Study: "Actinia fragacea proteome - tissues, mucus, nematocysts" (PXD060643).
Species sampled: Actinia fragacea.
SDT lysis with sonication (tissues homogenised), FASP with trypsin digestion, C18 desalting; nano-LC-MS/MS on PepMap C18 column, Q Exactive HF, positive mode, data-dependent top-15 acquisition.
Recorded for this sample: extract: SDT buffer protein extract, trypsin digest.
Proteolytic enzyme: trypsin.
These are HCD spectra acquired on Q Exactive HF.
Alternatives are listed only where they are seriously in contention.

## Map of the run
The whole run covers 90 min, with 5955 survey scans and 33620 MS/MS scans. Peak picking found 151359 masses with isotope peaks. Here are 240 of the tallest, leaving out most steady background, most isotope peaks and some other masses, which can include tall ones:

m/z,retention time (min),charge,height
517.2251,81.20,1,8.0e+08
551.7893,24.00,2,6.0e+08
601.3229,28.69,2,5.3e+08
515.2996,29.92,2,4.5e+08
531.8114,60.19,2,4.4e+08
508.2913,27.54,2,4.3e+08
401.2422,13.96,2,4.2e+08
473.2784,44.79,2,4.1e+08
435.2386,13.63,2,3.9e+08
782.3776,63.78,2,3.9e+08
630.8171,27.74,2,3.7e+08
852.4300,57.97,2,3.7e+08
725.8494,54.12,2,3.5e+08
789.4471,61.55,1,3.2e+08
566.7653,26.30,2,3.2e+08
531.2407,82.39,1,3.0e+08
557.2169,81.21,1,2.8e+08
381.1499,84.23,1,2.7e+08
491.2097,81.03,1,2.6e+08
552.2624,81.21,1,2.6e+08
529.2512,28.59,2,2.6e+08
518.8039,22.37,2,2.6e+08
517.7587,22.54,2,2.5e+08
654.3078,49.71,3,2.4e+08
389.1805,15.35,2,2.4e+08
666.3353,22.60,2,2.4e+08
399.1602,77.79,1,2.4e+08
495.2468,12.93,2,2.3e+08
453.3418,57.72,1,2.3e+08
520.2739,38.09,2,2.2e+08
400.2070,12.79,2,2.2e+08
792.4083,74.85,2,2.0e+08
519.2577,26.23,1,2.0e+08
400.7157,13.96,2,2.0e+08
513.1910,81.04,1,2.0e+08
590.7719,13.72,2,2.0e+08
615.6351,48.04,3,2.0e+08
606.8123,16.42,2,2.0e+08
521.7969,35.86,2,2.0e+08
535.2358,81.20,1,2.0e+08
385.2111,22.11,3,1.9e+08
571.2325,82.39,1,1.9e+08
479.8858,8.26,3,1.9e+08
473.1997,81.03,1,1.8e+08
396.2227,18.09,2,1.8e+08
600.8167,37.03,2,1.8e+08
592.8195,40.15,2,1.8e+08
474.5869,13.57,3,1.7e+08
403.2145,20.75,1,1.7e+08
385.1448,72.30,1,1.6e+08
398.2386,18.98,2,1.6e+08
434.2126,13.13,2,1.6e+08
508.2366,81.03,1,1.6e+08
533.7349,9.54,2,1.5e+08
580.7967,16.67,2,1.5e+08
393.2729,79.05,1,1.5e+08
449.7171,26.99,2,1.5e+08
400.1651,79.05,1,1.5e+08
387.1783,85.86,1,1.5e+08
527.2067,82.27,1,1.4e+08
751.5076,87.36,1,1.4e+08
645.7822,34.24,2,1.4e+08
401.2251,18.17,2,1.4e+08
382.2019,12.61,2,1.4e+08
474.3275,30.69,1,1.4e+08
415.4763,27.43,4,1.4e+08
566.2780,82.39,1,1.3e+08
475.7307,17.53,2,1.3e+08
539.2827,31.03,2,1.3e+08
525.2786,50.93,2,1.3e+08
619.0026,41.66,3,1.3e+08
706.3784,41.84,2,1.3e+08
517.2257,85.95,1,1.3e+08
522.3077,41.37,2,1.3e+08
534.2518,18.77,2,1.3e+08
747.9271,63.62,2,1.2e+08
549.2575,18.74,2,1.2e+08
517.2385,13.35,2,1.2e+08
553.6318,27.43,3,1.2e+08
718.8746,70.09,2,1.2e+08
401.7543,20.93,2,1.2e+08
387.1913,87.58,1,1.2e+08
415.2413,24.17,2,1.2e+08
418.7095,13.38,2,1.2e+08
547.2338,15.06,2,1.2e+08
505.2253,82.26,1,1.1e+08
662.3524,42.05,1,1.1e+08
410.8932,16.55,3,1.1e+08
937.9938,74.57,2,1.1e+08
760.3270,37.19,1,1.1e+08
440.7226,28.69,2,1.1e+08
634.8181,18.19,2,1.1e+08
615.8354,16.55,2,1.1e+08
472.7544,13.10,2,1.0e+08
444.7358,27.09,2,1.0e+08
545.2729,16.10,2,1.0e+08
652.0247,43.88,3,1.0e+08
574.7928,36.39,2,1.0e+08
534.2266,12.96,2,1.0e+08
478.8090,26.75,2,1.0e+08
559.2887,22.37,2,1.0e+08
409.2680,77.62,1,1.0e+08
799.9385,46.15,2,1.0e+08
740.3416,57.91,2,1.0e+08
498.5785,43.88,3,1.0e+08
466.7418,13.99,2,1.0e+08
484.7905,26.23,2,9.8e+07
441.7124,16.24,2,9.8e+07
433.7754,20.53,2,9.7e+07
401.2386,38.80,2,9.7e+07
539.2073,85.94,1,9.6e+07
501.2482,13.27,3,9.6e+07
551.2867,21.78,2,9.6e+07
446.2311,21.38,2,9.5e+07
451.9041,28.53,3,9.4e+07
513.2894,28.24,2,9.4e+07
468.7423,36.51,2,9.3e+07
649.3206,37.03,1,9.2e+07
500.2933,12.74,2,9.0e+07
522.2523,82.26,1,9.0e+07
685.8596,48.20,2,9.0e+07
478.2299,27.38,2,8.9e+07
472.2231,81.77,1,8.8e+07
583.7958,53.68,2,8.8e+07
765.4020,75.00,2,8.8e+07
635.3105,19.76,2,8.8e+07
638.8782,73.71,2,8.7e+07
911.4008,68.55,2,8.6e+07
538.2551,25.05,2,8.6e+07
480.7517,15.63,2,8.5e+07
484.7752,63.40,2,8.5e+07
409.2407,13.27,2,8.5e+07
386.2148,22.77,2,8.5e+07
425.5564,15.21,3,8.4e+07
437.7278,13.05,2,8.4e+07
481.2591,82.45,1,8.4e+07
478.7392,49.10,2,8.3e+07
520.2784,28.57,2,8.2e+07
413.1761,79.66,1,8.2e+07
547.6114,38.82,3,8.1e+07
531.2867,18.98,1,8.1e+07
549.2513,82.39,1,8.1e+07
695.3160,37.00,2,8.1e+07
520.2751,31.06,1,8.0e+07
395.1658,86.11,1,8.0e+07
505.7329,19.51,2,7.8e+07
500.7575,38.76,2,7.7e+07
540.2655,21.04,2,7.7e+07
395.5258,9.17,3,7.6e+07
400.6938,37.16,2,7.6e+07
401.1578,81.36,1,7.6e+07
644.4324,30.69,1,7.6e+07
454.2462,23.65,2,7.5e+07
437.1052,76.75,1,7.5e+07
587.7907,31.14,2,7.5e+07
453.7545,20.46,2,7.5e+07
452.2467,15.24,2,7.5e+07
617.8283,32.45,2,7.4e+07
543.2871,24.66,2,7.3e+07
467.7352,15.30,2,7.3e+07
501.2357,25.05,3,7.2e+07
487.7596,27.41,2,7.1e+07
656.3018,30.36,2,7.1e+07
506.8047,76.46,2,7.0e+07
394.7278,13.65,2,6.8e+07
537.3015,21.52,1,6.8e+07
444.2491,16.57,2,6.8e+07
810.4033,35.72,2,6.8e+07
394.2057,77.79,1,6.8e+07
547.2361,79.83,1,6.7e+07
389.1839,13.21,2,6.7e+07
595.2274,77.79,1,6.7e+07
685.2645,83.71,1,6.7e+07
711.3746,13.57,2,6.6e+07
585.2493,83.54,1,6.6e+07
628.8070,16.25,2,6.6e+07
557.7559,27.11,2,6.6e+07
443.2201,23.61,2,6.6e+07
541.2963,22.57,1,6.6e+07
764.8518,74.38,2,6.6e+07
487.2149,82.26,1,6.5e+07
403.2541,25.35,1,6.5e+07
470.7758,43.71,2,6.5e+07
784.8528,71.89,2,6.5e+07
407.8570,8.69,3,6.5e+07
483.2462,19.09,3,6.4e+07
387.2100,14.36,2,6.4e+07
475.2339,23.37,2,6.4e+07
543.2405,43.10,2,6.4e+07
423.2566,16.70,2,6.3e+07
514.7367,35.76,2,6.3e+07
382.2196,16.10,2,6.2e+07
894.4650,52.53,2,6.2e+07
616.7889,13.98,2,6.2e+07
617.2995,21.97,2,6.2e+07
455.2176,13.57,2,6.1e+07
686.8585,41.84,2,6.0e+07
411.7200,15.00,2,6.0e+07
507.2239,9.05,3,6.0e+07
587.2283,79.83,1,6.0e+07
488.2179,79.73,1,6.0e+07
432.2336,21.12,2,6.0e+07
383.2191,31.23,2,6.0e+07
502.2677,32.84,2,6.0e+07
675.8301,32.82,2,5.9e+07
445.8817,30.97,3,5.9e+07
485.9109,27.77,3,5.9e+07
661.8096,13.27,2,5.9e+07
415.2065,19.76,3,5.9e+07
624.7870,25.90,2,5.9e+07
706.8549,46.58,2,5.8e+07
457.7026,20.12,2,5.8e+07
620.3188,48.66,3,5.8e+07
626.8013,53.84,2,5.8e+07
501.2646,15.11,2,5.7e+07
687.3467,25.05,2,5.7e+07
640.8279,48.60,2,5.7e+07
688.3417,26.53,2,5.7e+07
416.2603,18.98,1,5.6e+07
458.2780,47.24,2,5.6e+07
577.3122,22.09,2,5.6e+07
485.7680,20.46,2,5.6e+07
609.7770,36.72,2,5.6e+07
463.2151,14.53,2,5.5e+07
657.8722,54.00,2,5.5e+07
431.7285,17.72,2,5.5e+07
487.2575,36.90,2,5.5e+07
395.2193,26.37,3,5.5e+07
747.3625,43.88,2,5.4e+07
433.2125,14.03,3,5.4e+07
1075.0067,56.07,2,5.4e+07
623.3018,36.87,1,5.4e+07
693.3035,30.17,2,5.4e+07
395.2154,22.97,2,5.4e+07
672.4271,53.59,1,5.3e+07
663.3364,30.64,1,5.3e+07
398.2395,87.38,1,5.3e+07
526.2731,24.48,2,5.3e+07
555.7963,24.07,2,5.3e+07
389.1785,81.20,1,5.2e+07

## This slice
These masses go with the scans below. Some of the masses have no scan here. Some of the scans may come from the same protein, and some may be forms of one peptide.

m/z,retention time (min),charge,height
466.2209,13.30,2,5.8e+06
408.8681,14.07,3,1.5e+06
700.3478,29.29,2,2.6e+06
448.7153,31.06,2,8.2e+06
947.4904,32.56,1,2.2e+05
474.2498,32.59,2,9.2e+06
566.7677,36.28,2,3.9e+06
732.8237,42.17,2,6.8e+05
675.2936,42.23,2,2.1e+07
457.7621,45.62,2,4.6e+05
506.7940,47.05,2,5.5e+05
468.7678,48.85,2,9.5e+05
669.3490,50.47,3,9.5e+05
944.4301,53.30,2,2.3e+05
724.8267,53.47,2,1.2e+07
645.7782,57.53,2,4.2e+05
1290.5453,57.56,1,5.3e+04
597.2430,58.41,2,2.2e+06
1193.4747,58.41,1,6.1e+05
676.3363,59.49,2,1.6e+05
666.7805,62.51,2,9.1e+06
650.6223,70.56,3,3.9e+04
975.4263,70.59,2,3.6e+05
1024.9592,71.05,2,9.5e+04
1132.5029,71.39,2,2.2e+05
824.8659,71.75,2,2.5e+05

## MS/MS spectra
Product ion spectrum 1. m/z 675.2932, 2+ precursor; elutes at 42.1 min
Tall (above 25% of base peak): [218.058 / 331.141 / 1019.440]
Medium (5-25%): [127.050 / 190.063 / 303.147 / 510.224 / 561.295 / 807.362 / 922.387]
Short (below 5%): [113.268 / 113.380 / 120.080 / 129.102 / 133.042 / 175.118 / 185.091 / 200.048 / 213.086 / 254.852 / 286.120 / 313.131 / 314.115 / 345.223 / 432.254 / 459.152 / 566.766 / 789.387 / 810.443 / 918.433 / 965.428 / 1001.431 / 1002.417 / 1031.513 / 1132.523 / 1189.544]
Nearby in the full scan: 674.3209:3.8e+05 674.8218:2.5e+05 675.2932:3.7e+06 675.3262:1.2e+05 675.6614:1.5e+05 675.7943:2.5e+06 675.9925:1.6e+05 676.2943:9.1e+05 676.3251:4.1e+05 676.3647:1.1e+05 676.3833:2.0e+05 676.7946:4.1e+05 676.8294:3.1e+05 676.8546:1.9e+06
Ion assignments: 175.118 is y1, 345.223 is y3, 432.254 is y4, 561.295 is y5, 807.362 is y7, 922.387 is y8, 1019.440 is y9, 510.224 is y9 2+, 1132.523 is y10, 566.766 is y10 2+, 1189.544 is y11, 218.058 is b2, 331.141 is b3, 1001.431 is y9-H2O, 1002.417 is y9-NH3, 200.048 is b2-H2O, 313.131 is b3-H2O, 133.042 is a1, 190.063 is a2, 303.147 is a3, 185.091 is internal-PD-CO, 213.086 is internal-PD, 459.152 is internal-PDMD
Top candidate: C(cam)GLPDMDESGLR
ID confidence: 99%
Source protein: 50 kDa hatching enzyme-like (LOC116289243, A0A6P8HHB5, Actinia tenebrosa)

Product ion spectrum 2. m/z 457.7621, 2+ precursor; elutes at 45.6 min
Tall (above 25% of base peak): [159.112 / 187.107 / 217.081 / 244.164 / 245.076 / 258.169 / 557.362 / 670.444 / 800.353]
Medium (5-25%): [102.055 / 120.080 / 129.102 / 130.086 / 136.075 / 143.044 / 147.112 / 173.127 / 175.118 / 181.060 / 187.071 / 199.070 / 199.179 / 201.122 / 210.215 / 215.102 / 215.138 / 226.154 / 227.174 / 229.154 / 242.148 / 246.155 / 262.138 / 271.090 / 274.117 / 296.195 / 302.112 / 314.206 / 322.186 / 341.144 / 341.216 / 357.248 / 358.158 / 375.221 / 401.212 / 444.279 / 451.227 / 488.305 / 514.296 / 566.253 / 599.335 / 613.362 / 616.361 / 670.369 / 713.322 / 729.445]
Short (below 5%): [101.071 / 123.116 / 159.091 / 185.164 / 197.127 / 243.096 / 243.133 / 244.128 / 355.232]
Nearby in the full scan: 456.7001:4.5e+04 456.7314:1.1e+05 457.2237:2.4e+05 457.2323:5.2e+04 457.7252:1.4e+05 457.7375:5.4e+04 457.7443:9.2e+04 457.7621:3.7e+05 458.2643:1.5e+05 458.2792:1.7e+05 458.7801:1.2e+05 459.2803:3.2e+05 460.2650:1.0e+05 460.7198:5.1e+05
Ion assignments: 147.112 is y1, 244.164 is y2, 357.248 is y3, 444.279 is y4, 557.362 is y5, 670.444 is y6, 245.076 is b2, 358.158 is b3, 129.102 is y1-H2O, 130.086 is y1-NH3, 226.154 is y2-H2O, 217.081 is a2, 296.195 is internal-LLS-H2O, 314.206 is internal-LLS, 102.055 is imm. E
Top candidate: DELLSIPK
ID confidence: 99%
Source protein: phosphoenolpyruvate carboxykinase (GTP) (LOC116303070, A0A6P8IMW7, Actinia tenebrosa)

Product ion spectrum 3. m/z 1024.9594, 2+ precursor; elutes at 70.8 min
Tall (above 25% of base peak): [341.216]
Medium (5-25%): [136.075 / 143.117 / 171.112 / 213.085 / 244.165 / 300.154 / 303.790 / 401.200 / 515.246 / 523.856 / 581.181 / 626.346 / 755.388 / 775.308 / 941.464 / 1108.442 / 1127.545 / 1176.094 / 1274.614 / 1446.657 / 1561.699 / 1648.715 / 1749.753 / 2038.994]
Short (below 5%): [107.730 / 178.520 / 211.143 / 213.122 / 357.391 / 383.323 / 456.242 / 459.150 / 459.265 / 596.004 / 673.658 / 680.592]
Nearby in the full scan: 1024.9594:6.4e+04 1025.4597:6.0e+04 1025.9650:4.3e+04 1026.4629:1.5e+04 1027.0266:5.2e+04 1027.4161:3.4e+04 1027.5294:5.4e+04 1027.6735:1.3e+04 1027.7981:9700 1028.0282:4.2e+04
Ion assignments: 244.165 is y2, 341.216 is y3, 456.242 is y4, 626.346 is y6, 755.388 is y7, 941.464 is y8, 1127.545 is y9, 1274.614 is y10, 1446.657 is y12, 1561.699 is y13, 1648.715 is y14, 1749.753 is y15, 171.112 is b2, 300.154 is b3, 401.200 is b4, 775.308 is b8, 1108.442 is b10, 143.117 is a2, 213.085 is internal-DP
Top candidate: VAETSDGDFWWEGLDPPK
ID confidence: 99%
Source protein: phosphoenolpyruvate carboxykinase (GTP) (LOC116303070, A0A6P8IMW7, Actinia tenebrosa)

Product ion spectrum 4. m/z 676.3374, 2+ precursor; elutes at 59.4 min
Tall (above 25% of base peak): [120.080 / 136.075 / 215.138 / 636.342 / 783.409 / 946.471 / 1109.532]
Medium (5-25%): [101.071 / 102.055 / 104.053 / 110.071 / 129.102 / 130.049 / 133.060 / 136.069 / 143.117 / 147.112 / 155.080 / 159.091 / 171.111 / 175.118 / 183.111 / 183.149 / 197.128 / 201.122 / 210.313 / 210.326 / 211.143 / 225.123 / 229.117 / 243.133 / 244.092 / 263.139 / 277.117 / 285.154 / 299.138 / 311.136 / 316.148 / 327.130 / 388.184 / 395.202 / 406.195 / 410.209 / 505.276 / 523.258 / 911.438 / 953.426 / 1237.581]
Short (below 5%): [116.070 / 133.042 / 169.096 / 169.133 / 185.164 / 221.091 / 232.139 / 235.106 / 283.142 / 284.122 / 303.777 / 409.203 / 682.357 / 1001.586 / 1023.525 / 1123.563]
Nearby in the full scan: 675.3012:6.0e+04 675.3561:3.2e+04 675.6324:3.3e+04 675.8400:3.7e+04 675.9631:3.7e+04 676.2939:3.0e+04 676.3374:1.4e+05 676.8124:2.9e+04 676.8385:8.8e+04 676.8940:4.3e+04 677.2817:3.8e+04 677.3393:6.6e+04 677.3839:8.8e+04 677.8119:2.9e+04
Ion assignments: 175.118 is y1, 232.139 is y2, 395.202 is y3, 523.258 is y4, 636.342 is y5, 783.409 is y6, 946.471 is y7, 1109.532 is y8, 243.133 is b2, 406.195 is b3, 225.123 is b2-H2O, 388.184 is b3-H2O, 102.055 is a1, 215.138 is a2, 221.091 is internal-YG, 283.142 is internal-YF-CO, 299.138 is internal-YY-CO, 311.136 is internal-YF, 327.130 is internal-YY, 101.071 is imm. Q, 120.080 is imm. F, 136.075 is imm. Y
Top candidate: ELYYFIQYGR
ID confidence: 99%
Source protein: 50 kDa hatching enzyme-like (LOC116289243, A0A6P8HHB5, Actinia tenebrosa)

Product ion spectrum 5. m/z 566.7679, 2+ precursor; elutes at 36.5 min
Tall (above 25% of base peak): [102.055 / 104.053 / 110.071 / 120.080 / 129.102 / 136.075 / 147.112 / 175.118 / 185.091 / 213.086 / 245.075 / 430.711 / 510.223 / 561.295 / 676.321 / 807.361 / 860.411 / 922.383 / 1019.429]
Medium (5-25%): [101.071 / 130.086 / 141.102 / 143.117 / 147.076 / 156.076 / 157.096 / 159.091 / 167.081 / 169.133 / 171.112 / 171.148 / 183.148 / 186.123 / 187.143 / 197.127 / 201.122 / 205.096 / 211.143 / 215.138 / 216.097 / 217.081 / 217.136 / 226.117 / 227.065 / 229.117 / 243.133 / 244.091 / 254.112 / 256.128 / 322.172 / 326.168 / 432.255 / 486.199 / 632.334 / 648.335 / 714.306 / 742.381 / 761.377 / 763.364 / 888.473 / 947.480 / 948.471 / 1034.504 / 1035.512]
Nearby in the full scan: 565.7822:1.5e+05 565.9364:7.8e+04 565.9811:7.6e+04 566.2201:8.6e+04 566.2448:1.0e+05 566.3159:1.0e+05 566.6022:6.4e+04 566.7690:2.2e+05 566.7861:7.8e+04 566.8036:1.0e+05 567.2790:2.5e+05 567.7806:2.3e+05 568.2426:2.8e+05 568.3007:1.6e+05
Against scan 1, the neutral mass is about 217.05 Da lighter. The peaks in common include scan 1's y1, y4, y5, y7, y8 and y9 2+.
Ion assignments: 175.118 is y1, 432.255 is y4, 561.295 is y5, 676.321 is y6, 807.361 is y7, 922.383 is y8, 510.223 is y9 2+, 211.143 is b2, 326.168 is b3, 183.148 is a2, 102.055 is imm. E, 104.053 is imm. M
Top candidate: LPDMDESGLR
ID confidence: 99%
Source protein: 50 kDa hatching enzyme-like (LOC116289243, A0A6P8HHB5, Actinia tenebrosa)

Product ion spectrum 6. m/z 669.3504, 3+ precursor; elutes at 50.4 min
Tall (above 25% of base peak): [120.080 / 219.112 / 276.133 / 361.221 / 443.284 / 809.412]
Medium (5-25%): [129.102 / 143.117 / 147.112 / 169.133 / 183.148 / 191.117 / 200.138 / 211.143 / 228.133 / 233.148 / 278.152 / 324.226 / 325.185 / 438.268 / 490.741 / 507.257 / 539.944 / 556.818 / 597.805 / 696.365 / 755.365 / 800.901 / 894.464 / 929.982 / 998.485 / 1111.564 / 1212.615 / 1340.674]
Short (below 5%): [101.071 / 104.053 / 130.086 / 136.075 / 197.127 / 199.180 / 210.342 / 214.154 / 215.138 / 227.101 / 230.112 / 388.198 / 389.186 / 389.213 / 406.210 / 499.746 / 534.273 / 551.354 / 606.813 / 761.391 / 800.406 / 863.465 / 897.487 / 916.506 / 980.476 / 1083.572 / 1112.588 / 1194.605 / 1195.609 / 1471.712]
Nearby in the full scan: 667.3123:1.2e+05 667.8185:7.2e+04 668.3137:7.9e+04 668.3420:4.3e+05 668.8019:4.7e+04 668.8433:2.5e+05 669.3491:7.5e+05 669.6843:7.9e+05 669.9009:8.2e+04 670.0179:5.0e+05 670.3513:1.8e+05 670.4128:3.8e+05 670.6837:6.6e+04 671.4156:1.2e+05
Ion assignments: 147.112 is y1, 278.152 is y2, 406.210 is y3, 507.257 is y4, 863.465 is y8, 696.365 is y13 2+, 809.412 is y15 2+, 894.464 is y17 2+, 929.982 is y18 2+, 219.112 is b2, 276.133 is b3, 389.213 is b4, 129.102 is y1-H2O, 130.086 is y1-NH3, 389.186 is y3-NH3, 388.198 is y7-NH3 2+, 800.406 is y15-H2O 2+, 800.901 is y15-NH3 2+, 755.365 is b8-H2O, 191.117 is a2, 361.221 is a4, 183.148 is internal-IP-CO, 197.127 is internal-TI-H2O, 211.143 is internal-IP, 215.138 is internal-TI, 227.101 is internal-PE, 230.112 is internal-TQ, 101.071 is imm. Q, 104.053 is imm. M, 120.080 is imm. F
Top candidate: FAGIPETGRVDAATITQMK
ID confidence: 99%
Source protein: 50 kDa hatching enzyme-like (LOC116289243, A0A6P8HHB5, Actinia tenebrosa)

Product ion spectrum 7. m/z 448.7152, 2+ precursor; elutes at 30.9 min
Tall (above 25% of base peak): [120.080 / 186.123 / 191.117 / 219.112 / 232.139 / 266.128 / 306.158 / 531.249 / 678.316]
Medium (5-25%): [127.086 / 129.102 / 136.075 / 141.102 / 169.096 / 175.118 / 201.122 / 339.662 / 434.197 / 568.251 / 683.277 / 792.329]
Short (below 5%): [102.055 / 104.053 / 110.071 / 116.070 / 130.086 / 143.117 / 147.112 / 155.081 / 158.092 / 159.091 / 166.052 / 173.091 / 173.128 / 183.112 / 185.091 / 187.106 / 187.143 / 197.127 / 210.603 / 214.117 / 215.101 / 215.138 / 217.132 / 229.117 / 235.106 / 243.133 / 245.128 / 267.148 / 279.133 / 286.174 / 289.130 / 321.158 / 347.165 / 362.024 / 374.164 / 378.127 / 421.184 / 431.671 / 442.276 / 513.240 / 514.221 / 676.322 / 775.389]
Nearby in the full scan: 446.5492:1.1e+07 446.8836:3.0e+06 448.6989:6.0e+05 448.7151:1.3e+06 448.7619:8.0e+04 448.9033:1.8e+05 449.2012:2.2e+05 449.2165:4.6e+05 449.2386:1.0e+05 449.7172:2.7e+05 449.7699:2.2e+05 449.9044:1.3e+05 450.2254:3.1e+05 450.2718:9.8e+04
Ion assignments: 175.118 is y1, 232.139 is y2, 347.165 is y3, 434.197 is y4, 531.249 is y5, 266.128 is y5 2+, 678.316 is y6, 339.662 is y6 2+, 219.112 is b2, 158.092 is y1-NH3, 513.240 is y5-H2O, 514.221 is y5-NH3, 191.117 is a2, 185.091 is internal-PS, 217.132 is internal-FP-CO, 245.128 is internal-FP, 120.080 is imm. F
Top candidate: AFFPSDGR
ID confidence: 99%
Source protein: 50 kDa hatching enzyme-like (LOC116289243, A0A6P8HHB5, Actinia tenebrosa)

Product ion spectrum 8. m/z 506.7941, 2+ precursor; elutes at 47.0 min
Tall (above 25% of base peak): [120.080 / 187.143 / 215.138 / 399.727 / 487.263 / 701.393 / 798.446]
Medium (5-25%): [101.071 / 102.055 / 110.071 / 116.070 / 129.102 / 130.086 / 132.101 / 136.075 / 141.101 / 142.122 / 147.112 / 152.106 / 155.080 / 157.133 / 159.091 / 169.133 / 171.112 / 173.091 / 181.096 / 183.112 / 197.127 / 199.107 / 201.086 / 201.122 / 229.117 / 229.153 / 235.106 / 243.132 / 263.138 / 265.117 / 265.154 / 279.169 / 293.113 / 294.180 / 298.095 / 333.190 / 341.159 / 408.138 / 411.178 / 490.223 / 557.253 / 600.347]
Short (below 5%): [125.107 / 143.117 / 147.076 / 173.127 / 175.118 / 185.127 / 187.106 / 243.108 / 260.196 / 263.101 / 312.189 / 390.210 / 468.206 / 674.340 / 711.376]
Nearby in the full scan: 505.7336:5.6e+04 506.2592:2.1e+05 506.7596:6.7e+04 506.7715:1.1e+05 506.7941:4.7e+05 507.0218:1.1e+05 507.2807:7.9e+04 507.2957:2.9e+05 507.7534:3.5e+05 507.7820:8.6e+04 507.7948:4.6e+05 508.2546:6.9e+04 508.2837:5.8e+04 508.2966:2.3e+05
Ion assignments: 147.112 is y1, 333.190 is y2, 390.210 is y3, 487.263 is y4, 600.347 is y5, 701.393 is y6, 798.446 is y7, 399.727 is y7 2+, 215.138 is b2, 312.189 is b3, 129.102 is y1-H2O, 130.086 is y1-NH3, 197.127 is b2-H2O, 294.180 is b3-H2O, 187.143 is a2, 155.080 is internal-PG, 171.112 is internal-TP-CO, 181.096 is internal-TP-H2O, 199.107 is internal-TP, 341.159 is internal-PGW, 159.091 is imm. W
Top candidate: LTPTIPGWK
ID confidence: 99%
Source protein: phosphoenolpyruvate carboxykinase (GTP) (LOC116303070, A0A6P8IMW7, Actinia tenebrosa)

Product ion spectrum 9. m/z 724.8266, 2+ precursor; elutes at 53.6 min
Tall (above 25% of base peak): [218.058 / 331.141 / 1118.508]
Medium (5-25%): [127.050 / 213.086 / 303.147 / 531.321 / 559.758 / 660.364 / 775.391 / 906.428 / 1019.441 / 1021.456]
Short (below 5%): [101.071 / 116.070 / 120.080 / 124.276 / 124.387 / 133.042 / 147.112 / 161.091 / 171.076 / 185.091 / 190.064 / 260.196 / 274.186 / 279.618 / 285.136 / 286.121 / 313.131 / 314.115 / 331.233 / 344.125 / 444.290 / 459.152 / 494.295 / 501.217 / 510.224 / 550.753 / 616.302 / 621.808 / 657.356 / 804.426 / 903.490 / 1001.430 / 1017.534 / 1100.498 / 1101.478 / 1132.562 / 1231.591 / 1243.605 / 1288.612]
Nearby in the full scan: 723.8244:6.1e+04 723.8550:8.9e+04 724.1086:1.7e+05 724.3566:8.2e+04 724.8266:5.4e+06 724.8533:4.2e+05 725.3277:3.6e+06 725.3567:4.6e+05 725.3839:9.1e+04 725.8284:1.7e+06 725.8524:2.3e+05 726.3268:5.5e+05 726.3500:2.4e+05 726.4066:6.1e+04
Compared with scan 1, the neutral mass is about 99.07 Da heavier. Shared peaks include scan 1's b2 and b3. Shifted by that mass: scan 1's y1 to 274.186 (y2 here), y3 to 444.290 (y4 here), y4 to 531.321 (y5 here), y5 to 660.364 (y6 here), y7 to 906.428 (y8 here).
Ion assignments: 274.186 is y2, 444.290 is y4, 531.321 is y5, 660.364 is y6, 775.391 is y7, 906.428 is y8, 1021.456 is y9, 1118.508 is y10, 559.758 is y10 2+, 1231.591 is y11, 616.302 is y11 2+, 1288.612 is y12, 218.058 is b2, 331.141 is b3, 1100.498 is y10-H2O, 1101.478 is y10-NH3, 550.753 is y10-H2O 2+, 313.131 is b3-H2O, 133.042 is a1, 190.064 is a2, 303.147 is a3, 185.091 is internal-PD-CO, 213.086 is internal-PD, 344.125 is internal-PDM, 459.152 is internal-PDMD
Top candidate: C(cam)GLPDMDESGLRV
ID confidence: 99%
Source protein: 50 kDa hatching enzyme-like (LOC116289243, A0A6P8HHB5, Actinia tenebrosa)

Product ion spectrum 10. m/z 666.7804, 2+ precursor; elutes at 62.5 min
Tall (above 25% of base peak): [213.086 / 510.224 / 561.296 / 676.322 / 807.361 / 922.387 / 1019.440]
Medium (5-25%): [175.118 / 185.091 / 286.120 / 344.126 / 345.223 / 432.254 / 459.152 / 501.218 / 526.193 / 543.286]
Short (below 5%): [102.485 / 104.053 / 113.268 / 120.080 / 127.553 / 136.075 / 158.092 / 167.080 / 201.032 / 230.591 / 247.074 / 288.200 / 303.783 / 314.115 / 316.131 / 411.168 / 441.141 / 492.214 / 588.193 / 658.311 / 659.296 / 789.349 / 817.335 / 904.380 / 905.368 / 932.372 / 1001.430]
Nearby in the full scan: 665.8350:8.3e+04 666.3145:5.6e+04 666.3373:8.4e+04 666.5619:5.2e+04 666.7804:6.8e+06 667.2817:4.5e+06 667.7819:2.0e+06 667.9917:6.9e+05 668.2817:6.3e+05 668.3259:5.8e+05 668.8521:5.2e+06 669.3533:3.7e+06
Compared with scan 1, the neutral mass is about 17.03 Da lighter. Recurring here: that scan's y1, y3, y4, y5, y7, y8, y9 and y9 2+. Moved by the same mass: scan 1's b2 to 201.032, b3 to 314.115.
Ion assignments: 175.118 is y1, 288.200 is y2, 345.223 is y3, 432.254 is y4, 561.296 is y5, 676.322 is y6, 807.361 is y7, 922.387 is y8, 1019.440 is y9, 510.224 is y9 2+, 201.032 is b2, 314.115 is b3, 411.168 is b4, 526.193 is b5, 158.092 is y1-NH3, 543.286 is y5-H2O, 658.311 is y6-H2O, 659.296 is y6-NH3, 789.349 is y7-H2O, 904.380 is y8-H2O, 905.368 is y8-NH3, 1001.430 is y9-H2O, 501.218 is y9-H2O 2+, 286.120 is a3, 185.091 is internal-PD-CO, 213.086 is internal-PD, 247.074 is internal-DM, 344.126 is internal-PDM, 459.152 is internal-PDMD, 588.193 is internal-PDMDE, 104.053 is imm. M
Top candidate: C(pyrocam)GLPDMDESGLR
ID confidence: 75%
Source protein: 50 kDa hatching enzyme-like (LOC116289243, A0A6P8HHB5, Actinia tenebrosa), if the peptide is right

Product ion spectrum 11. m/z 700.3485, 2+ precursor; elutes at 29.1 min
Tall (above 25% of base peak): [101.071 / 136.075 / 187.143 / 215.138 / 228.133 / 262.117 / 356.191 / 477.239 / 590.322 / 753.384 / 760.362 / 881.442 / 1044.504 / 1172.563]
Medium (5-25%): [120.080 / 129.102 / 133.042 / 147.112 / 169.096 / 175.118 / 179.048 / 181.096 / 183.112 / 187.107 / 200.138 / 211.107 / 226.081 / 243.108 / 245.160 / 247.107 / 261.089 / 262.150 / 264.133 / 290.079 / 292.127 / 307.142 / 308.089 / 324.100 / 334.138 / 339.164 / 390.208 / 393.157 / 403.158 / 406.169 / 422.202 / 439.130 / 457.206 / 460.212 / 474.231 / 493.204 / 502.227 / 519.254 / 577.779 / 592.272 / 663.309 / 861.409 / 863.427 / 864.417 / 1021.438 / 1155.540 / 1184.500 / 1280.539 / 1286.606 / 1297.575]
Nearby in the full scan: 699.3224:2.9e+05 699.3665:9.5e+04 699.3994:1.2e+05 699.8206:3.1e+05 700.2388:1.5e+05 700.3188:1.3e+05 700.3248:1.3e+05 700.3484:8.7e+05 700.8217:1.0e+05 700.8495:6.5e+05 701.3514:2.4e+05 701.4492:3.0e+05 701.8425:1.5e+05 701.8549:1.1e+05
Ion assignments: 175.118 is y1, 262.150 is y2, 390.208 is y3, 477.239 is y4, 590.322 is y5, 753.384 is y6, 881.442 is y7, 1044.504 is y8, 1172.563 is y9, 1286.606 is y10, 228.133 is b2, 356.191 is b3, 519.254 is b4, 460.212 is y4-NH3, 863.427 is y7-H2O, 864.417 is y7-NH3, 1155.540 is y9-NH3, 577.779 is y9-H2O 2+, 211.107 is b2-NH3, 339.164 is b3-NH3, 502.227 is b4-NH3, 200.138 is a2, 243.108 is internal-NQ, 264.133 is internal-QY-CO, 292.127 is internal-QY, 406.169 is internal-NQY, 101.071 is imm. Q, 136.075 is imm. Y
Top candidate: LNQYQYISQSR
ID confidence: 99%
Source protein: 50 kDa hatching enzyme-like (LOC116289243, A0A6P8HHB5, Actinia tenebrosa)

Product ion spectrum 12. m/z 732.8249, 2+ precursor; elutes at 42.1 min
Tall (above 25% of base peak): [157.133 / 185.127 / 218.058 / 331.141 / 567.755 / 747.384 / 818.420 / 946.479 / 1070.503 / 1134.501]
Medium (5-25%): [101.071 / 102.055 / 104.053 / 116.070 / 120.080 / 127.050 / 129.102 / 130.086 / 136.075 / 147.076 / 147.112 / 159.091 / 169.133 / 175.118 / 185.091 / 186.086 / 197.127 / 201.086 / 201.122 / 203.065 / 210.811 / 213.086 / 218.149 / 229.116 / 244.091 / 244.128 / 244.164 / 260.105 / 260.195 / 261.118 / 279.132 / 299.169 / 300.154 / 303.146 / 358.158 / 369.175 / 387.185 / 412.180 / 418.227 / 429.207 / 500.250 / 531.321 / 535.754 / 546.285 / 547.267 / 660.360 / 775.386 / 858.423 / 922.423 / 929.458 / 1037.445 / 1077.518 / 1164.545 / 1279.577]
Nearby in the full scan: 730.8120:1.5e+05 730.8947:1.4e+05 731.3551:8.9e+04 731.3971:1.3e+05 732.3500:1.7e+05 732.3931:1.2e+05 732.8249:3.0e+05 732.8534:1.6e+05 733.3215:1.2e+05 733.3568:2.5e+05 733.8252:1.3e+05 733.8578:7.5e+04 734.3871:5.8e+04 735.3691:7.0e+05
Against scan 9, this peptide measures about 16.00 Da heavier. The peaks in common include that scan's b2, b3, y5, y6 and y7. Moved by the same mass, divided by the ion's charge: that scan's y8 to 922.423, y9 to 1037.445, y10 to 1134.501, y10 2+ to 567.755.
Ion assignments: 531.321 is y5, 660.360 is y6, 775.386 is y7, 922.423 is y8, 1037.445 is y9, 1134.501 is y10, 567.755 is y10 2+, 218.058 is b2, 331.141 is b3, 858.423 is y8-CH4SO, 1070.503 is y10-CH4SO, 535.754 is y10-CH4SO 2+, 303.146 is a3, 387.185 is internal-ESGL, 102.055 is imm. E, 104.053 is imm. M
Top candidate: C(cam)GLPDM(ox)DESGLRV
ID confidence: 99%
Source protein: 50 kDa hatching enzyme-like (LOC116289243, A0A6P8HHB5, Actinia tenebrosa)

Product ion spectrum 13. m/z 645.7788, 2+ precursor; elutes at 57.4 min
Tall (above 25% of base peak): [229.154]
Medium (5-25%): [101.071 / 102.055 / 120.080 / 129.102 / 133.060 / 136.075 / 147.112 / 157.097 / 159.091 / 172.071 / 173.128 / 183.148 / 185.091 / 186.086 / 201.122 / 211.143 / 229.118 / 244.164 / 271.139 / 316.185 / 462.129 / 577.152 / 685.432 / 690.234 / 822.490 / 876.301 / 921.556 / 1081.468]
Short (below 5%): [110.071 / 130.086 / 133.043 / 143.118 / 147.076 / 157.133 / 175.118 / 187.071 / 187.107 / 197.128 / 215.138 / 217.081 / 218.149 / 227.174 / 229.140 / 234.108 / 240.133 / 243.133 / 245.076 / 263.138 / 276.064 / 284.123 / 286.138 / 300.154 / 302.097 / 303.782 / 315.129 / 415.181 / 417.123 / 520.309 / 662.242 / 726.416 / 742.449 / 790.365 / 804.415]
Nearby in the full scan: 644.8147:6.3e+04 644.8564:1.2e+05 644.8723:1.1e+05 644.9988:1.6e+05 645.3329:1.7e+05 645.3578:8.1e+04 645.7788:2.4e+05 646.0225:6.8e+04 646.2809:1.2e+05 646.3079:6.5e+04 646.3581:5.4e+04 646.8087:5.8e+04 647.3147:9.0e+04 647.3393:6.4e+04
Ion assignments: 229.154 is y2, 316.185 is y3, 276.064 is b2, 462.129 is b4, 577.152 is b5, 690.234 is b6, 876.301 is b8, 211.143 is y2-H2O, 133.043 is a1, 662.242 is a6, 286.138 is internal-ADV, 300.154 is internal-DLA, 302.097 is internal-DGE, 415.181 is internal-GEDL, 417.123 is internal-DGED, 102.055 is imm. E
Top candidate: C(cam)DGEDLADVSPI
ID confidence: 99%
Source protein: phosphoenolpyruvate carboxykinase (GTP) (LOC116303070, A0A6P8IMW7, Actinia tenebrosa)

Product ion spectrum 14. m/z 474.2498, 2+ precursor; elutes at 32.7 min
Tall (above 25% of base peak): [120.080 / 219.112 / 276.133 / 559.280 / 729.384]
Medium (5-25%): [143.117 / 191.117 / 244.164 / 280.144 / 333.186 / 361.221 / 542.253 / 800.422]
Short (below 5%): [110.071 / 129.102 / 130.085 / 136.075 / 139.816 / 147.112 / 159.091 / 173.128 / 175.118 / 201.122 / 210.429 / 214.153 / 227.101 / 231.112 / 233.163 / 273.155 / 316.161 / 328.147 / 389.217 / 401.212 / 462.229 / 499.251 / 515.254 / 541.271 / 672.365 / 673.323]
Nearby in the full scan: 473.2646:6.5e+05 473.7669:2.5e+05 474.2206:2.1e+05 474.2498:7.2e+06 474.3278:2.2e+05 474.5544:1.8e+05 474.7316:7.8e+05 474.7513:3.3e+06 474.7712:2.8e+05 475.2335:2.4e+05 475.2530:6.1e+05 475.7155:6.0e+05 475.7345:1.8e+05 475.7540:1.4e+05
Against scan 6, this peptide measures about 1058.54 Da lighter. The peaks in common include scan 6's b2, b3 and b4. Shifted by that mass, divided by the ion's charge: scan 6's y15 2+ to 280.144 (y5 2+ here).
Ion assignments: 175.118 is y1, 333.186 is y3, 462.229 is y4, 559.280 is y5, 280.144 is y5 2+, 672.365 is y6, 729.384 is y7, 800.422 is y8, 219.112 is b2, 276.133 is b3, 389.217 is b4, 316.161 is y3-NH3, 541.271 is y5-H2O, 542.253 is y5-NH3, 191.117 is a2, 361.221 is a4, 227.101 is internal-PE, 328.147 is internal-PET, 120.080 is imm. F
Top candidate: FAGIPETGR
ID confidence: 99%
Source protein: 50 kDa hatching enzyme-like (LOC116289243, A0A6P8HHB5, Actinia tenebrosa)

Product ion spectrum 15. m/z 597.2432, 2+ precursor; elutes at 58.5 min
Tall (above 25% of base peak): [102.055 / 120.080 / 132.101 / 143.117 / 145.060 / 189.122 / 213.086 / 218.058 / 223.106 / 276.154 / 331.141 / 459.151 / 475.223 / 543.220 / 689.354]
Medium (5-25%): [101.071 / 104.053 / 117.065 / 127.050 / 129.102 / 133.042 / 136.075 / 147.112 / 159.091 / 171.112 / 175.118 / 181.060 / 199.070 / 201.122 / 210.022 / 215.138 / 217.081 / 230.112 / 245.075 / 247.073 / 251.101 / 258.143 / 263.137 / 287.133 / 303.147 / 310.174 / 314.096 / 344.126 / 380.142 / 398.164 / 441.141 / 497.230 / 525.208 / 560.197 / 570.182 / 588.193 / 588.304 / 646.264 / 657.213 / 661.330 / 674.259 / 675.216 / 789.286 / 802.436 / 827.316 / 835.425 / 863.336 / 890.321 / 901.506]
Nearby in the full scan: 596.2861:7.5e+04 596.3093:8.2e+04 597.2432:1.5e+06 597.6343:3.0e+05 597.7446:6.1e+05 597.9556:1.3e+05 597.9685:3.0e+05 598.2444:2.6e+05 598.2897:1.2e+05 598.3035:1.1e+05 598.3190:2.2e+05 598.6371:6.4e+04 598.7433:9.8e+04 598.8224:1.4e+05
Relative to scan 1, this peptide measures about 156.10 Da lighter. The peaks in common include scan 1's b2 and b3. Moved by the same mass: that scan's y3 to 189.122 (y2 here), y4 to 276.154 (y3 here), y9 to 863.336 (y8 here).
Ion assignments: 132.101 is y1, 189.122 is y2, 276.154 is y3, 863.336 is y8, 218.058 is b2, 331.141 is b3, 543.220 is b5, 674.259 is b6, 789.286 is b7, 171.112 is y2-H2O, 258.143 is y3-H2O, 525.208 is b5-H2O, 133.042 is a1, 303.147 is a3, 646.264 is a6, 344.126 is internal-PDM, 459.151 is internal-PDMD, 588.193 is internal-PDMDE, 102.055 is imm. E, 104.053 is imm. M
Top candidate: C(cam)GLPDMDESGL
ID confidence: 99%
Source protein: 50 kDa hatching enzyme-like (LOC116289243, A0A6P8HHB5, Actinia tenebrosa)

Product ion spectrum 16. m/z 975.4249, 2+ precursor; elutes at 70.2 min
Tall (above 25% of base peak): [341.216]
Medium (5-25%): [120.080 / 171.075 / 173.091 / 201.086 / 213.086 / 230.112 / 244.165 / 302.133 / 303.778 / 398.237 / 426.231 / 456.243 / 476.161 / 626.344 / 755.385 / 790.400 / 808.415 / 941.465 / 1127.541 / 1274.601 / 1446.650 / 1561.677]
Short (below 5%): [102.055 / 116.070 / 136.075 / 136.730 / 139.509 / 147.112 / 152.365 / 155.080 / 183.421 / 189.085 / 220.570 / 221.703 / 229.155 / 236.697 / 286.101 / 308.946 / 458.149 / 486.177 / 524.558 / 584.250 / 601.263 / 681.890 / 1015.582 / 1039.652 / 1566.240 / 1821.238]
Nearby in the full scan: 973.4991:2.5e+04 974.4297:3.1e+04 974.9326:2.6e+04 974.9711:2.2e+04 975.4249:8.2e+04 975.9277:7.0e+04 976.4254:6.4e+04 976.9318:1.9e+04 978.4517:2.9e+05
Against scan 3, this peptide measures about 99.07 Da lighter. Shared peaks include scan 3's y4, y6, y7, y8, y9, y10, y12 and y13. Shifted by that mass: that scan's b3 to 201.086 (b2 here), b4 to 302.133 (b3 here).
Ion assignments: 147.112 is y1, 244.165 is y2, 341.216 is y3, 456.243 is y4, 626.344 is y6, 755.385 is y7, 941.465 is y8, 1127.541 is y9, 1274.601 is y10, 1446.650 is y12, 1561.677 is y13, 201.086 is b2, 302.133 is b3, 486.177 is b5-H2O, 173.091 is a2, 171.075 is internal-TS-H2O, 189.085 is internal-TS, 213.086 is internal-DP, 102.055 is imm. E, 120.080 is imm. F
Top candidate: AETSDGDFWWEGLDPPK
ID confidence: 99%
Source protein: phosphoenolpyruvate carboxykinase (GTP) (LOC116303070, A0A6P8IMW7, Actinia tenebrosa)

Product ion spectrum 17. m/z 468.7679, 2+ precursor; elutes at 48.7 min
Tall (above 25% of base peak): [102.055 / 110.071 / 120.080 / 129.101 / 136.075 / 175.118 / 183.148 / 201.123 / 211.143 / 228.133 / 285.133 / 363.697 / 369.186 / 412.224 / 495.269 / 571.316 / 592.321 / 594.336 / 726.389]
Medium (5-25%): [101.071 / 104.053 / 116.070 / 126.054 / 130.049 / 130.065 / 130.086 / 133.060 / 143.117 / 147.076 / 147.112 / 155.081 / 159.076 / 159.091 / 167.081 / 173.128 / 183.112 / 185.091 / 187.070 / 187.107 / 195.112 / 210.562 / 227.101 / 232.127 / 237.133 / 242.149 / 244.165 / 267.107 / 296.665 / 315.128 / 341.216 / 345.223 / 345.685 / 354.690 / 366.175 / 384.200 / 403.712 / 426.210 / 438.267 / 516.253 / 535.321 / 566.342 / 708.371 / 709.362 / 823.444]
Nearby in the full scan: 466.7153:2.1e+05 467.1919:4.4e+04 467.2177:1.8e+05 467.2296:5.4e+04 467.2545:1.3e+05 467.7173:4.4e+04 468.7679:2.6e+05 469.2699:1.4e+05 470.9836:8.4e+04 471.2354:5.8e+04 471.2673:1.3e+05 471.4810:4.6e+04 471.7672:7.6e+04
Ion assignments: 133.060 is y1, 232.127 is y2, 369.186 is y3, 516.253 is y4, 726.389 is y6, 363.697 is y6 2+, 823.444 is y7, 412.224 is y7 2+, 211.143 is b2, 709.362 is y6-NH3, 403.712 is y7-NH3 2+, 183.148 is a2, 384.200 is internal-FHV, 495.269 is internal-PIFH, 592.321 is internal-PPIFH, 594.336 is internal-PIFHV, 110.071 is imm. H, 120.080 is imm. F
Top candidate: LPPIFHVN
ID confidence: 99%
Source protein: phosphoenolpyruvate carboxykinase (GTP) (LOC116303070, A0A6P8IMW7, Actinia tenebrosa)

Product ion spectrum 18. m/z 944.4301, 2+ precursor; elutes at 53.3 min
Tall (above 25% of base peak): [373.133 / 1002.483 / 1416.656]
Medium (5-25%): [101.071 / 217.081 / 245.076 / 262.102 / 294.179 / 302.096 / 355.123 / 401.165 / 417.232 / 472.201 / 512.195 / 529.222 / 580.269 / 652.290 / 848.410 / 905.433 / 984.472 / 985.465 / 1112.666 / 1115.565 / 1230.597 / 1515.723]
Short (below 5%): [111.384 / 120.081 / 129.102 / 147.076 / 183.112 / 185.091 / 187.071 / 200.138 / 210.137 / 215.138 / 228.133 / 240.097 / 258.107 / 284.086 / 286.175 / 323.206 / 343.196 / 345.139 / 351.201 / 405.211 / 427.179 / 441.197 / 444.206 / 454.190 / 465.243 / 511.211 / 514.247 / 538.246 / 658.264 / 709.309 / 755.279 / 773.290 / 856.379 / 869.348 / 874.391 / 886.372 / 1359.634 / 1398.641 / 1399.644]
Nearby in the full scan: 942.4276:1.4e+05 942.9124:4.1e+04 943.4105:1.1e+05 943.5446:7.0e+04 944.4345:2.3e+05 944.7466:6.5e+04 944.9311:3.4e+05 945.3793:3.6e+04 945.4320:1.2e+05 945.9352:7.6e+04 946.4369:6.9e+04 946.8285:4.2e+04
Ion assignments: 294.179 is y2, 538.246 is y4, 652.290 is y5, 848.410 is y7, 905.433 is y8, 1002.483 is y9, 1115.565 is y10, 1230.597 is y11, 1359.634 is y12, 1416.656 is y13, 1515.723 is y14, 245.076 is b2, 373.133 is b3, 472.201 is b4, 529.222 is b5, 658.264 is b6, 773.290 is b7, 886.372 is b8, 129.102 is y1-H2O, 405.211 is y3-H2O, 984.472 is y9-H2O, 985.465 is y9-NH3, 1398.641 is y13-H2O, 355.123 is b3-H2O, 454.190 is b4-H2O, 511.211 is b5-H2O, 512.195 is b5-NH3, 755.279 is b7-H2O, 869.348 is b8-NH3, 217.081 is a2, 345.139 is a3, 444.206 is a4, 187.071 is internal-GE, 200.138 is internal-QV-CO, 228.133 is internal-QV, 240.097 is internal-EQ-H2O, 258.107 is internal-EQ, 284.086 is internal-GED-H2O, 302.096 is internal-GED, 351.201 is internal-PGPV, 401.165 is internal-VGED, 465.243 is internal-PGPVN, 580.269 is internal-PGPVND, 101.071 is imm. Q, 120.081 is imm. F, 1399.644 is y13-H2O M+1
Top candidate: DEQVGEDLPGPVNDEFK
ID confidence: 99%
Source protein: phosphoenolpyruvate carboxykinase (GTP) (LOC116303070, A0A6P8IMW7, Actinia tenebrosa)

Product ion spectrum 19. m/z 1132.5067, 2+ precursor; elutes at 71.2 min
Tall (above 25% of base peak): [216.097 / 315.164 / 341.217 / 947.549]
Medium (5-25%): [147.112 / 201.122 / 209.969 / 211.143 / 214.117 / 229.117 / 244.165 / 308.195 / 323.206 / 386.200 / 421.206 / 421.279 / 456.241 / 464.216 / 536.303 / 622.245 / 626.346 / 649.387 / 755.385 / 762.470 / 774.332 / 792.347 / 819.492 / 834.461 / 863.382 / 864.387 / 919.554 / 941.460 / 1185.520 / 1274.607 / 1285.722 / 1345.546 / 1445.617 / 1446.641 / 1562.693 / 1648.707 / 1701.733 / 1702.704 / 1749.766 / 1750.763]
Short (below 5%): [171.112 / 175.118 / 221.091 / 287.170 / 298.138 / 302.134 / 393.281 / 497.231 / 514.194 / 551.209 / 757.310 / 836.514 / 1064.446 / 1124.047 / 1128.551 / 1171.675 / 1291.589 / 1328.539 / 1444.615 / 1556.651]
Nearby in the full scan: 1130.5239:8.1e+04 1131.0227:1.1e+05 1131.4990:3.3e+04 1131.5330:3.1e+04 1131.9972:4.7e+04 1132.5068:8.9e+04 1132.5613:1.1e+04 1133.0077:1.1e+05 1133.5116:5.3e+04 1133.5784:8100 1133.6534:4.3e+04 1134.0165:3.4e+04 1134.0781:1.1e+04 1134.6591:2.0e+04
Against scan 3, the neutral mass is about 215.09 Da heavier. Recurring here: that scan's y4, y6, y7, y8, y10, y12, y14 and y15. Shifted by that mass: scan 3's b2 to 386.200 (b4 here).
Ion assignments: 147.112 is y1, 244.165 is y2, 341.217 is y3, 456.241 is y4, 626.346 is y6, 755.385 is y7, 941.460 is y8, 1274.607 is y10, 1446.641 is y12, 1648.707 is y14, 1749.766 is y15, 216.097 is b2, 315.164 is b3, 386.200 is b4, 323.206 is y3-H2O, 298.138 is b3-NH3, 497.231 is b5-H2O, 287.170 is a3, 171.112 is internal-VA, 201.122 is internal-LD-CO, 214.117 is internal-NV, 229.117 is internal-LD, 302.134 is internal-AET, 1750.763 is y15 M+1
Top candidate: TNVAETSDGDFWWEGLDPPK
ID confidence: 99%
Source protein: phosphoenolpyruvate carboxykinase (GTP) (LOC116303070, A0A6P8IMW7, Actinia tenebrosa)

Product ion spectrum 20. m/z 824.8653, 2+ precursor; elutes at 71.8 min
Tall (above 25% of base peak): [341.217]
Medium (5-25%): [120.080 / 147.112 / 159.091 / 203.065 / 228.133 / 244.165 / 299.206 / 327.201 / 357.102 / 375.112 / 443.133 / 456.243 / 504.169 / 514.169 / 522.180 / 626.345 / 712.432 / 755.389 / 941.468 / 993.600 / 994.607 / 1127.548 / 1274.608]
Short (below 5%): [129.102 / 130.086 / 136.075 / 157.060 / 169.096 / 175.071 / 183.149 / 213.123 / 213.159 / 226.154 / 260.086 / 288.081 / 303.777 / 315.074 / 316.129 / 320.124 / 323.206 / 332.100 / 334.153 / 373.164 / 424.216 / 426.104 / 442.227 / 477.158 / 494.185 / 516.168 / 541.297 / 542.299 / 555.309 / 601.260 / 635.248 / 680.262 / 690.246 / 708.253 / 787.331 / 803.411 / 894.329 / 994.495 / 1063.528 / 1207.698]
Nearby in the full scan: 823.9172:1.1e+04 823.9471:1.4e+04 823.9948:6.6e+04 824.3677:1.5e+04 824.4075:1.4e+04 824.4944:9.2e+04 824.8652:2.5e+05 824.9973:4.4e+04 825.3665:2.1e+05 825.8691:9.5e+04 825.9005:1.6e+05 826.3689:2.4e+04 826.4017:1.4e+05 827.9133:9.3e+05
Relative to scan 16, this peptide measures about 301.12 Da lighter. Shared peaks include that scan's y2, y3, y4, y6, y7, y8, y9 and y10.
Ion assignments: 147.112 is y1, 244.165 is y2, 341.217 is y3, 456.243 is y4, 626.345 is y6, 755.389 is y7, 941.468 is y8, 1127.548 is y9, 1274.608 is y10, 203.065 is b2, 260.086 is b3, 375.112 is b4, 522.180 is b5, 708.253 is b6, 894.329 is b7, 129.102 is y1-H2O, 130.086 is y1-NH3, 226.154 is y2-H2O, 323.206 is y3-H2O, 357.102 is b4-H2O, 504.169 is b5-H2O, 690.246 is b6-H2O, 175.071 is a2, 494.185 is a5, 680.262 is a6, 288.081 is internal-DGD, 316.129 is internal-WE, 320.124 is internal-GDF, 334.153 is internal-FW, 373.164 is internal-WW, 120.080 is imm. F, 159.091 is imm. W
Top candidate: SDGDFWWEGLDPPK
ID confidence: 99%
Source protein: phosphoenolpyruvate carboxykinase (GTP) (LOC116303070, A0A6P8IMW7, Actinia tenebrosa)

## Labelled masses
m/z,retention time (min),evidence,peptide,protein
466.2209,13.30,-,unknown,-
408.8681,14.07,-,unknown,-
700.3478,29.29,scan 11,LNQYQYISQSR,50 kDa hatching enzyme-like (A0A6P8HHB5)
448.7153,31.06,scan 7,AFFPSDGR,50 kDa hatching enzyme-like (A0A6P8HHB5)
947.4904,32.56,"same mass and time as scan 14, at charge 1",FAGIPETGR,50 kDa hatching enzyme-like (A0A6P8HHB5)
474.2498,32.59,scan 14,FAGIPETGR,50 kDa hatching enzyme-like (A0A6P8HHB5)
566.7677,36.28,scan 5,LPDMDESGLR,50 kDa hatching enzyme-like (A0A6P8HHB5)
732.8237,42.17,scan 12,C(cam)GLPDM(ox)DESGLRV,50 kDa hatching enzyme-like (A0A6P8HHB5)
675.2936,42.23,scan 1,C(cam)GLPDMDESGLR,50 kDa hatching enzyme-like (A0A6P8HHB5)
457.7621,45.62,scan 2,DELLSIPK,phosphoenolpyruvate carboxykinase (GTP) (A0A6P8IMW7)
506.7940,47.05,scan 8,LTPTIPGWK,phosphoenolpyruvate carboxykinase (GTP) (A0A6P8IMW7)
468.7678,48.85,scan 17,LPPIFHVN,phosphoenolpyruvate carboxykinase (GTP) (A0A6P8IMW7)
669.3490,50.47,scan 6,FAGIPETGRVDAATITQMK,50 kDa hatching enzyme-like (A0A6P8HHB5)
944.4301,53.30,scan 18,DEQVGEDLPGPVNDEFK,phosphoenolpyruvate carboxykinase (GTP) (A0A6P8IMW7)
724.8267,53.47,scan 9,C(cam)GLPDMDESGLRV,50 kDa hatching enzyme-like (A0A6P8HHB5)
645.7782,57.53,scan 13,C(cam)DGEDLADVSPI,phosphoenolpyruvate carboxykinase (GTP) (A0A6P8IMW7)
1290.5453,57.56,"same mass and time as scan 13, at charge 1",C(cam)DGEDLADVSPI,phosphoenolpyruvate carboxykinase (GTP) (A0A6P8IMW7)
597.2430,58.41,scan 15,C(cam)GLPDMDESGL,50 kDa hatching enzyme-like (A0A6P8HHB5)
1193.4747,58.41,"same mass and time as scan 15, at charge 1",C(cam)GLPDMDESGL,50 kDa hatching enzyme-like (A0A6P8HHB5)
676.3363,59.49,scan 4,ELYYFIQYGR,50 kDa hatching enzyme-like (A0A6P8HHB5)
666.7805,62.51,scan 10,C(pyrocam)GLPDMDESGLR (uncertain),"50 kDa hatching enzyme-like (A0A6P8HHB5), if the peptide is right"
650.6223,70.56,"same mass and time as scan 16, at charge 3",AETSDGDFWWEGLDPPK,phosphoenolpyruvate carboxykinase (GTP) (A0A6P8IMW7)
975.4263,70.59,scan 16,AETSDGDFWWEGLDPPK,phosphoenolpyruvate carboxykinase (GTP) (A0A6P8IMW7)
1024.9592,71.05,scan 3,VAETSDGDFWWEGLDPPK,phosphoenolpyruvate carboxykinase (GTP) (A0A6P8IMW7)
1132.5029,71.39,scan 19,TNVAETSDGDFWWEGLDPPK,phosphoenolpyruvate carboxykinase (GTP) (A0A6P8IMW7)
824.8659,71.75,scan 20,SDGDFWWEGLDPPK,phosphoenolpyruvate carboxykinase (GTP) (A0A6P8IMW7)

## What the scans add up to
- Scans 1, 4, 5, 6, 7, 9, 11, 12, 14 and 15: 9 peptides of 50 kDa hatching enzyme-like (LOC116289243, A0A6P8HHB5, Actinia tenebrosa). These scans cover residues 29-39, 55-73, 77-89, 102-111 and 180-187 of its 307 residues. Scan 10 may belong here too.
- Scans 2, 3, 8, 13, 16, 17, 18, 19 and 20: 9 peptides of phosphoenolpyruvate carboxykinase (GTP) (LOC116303070, A0A6P8IMW7, Actinia tenebrosa). These scans cover residues 319-327, 381-400, 529-536, 565-576, 596-603 and 618-634 of its 644 residues.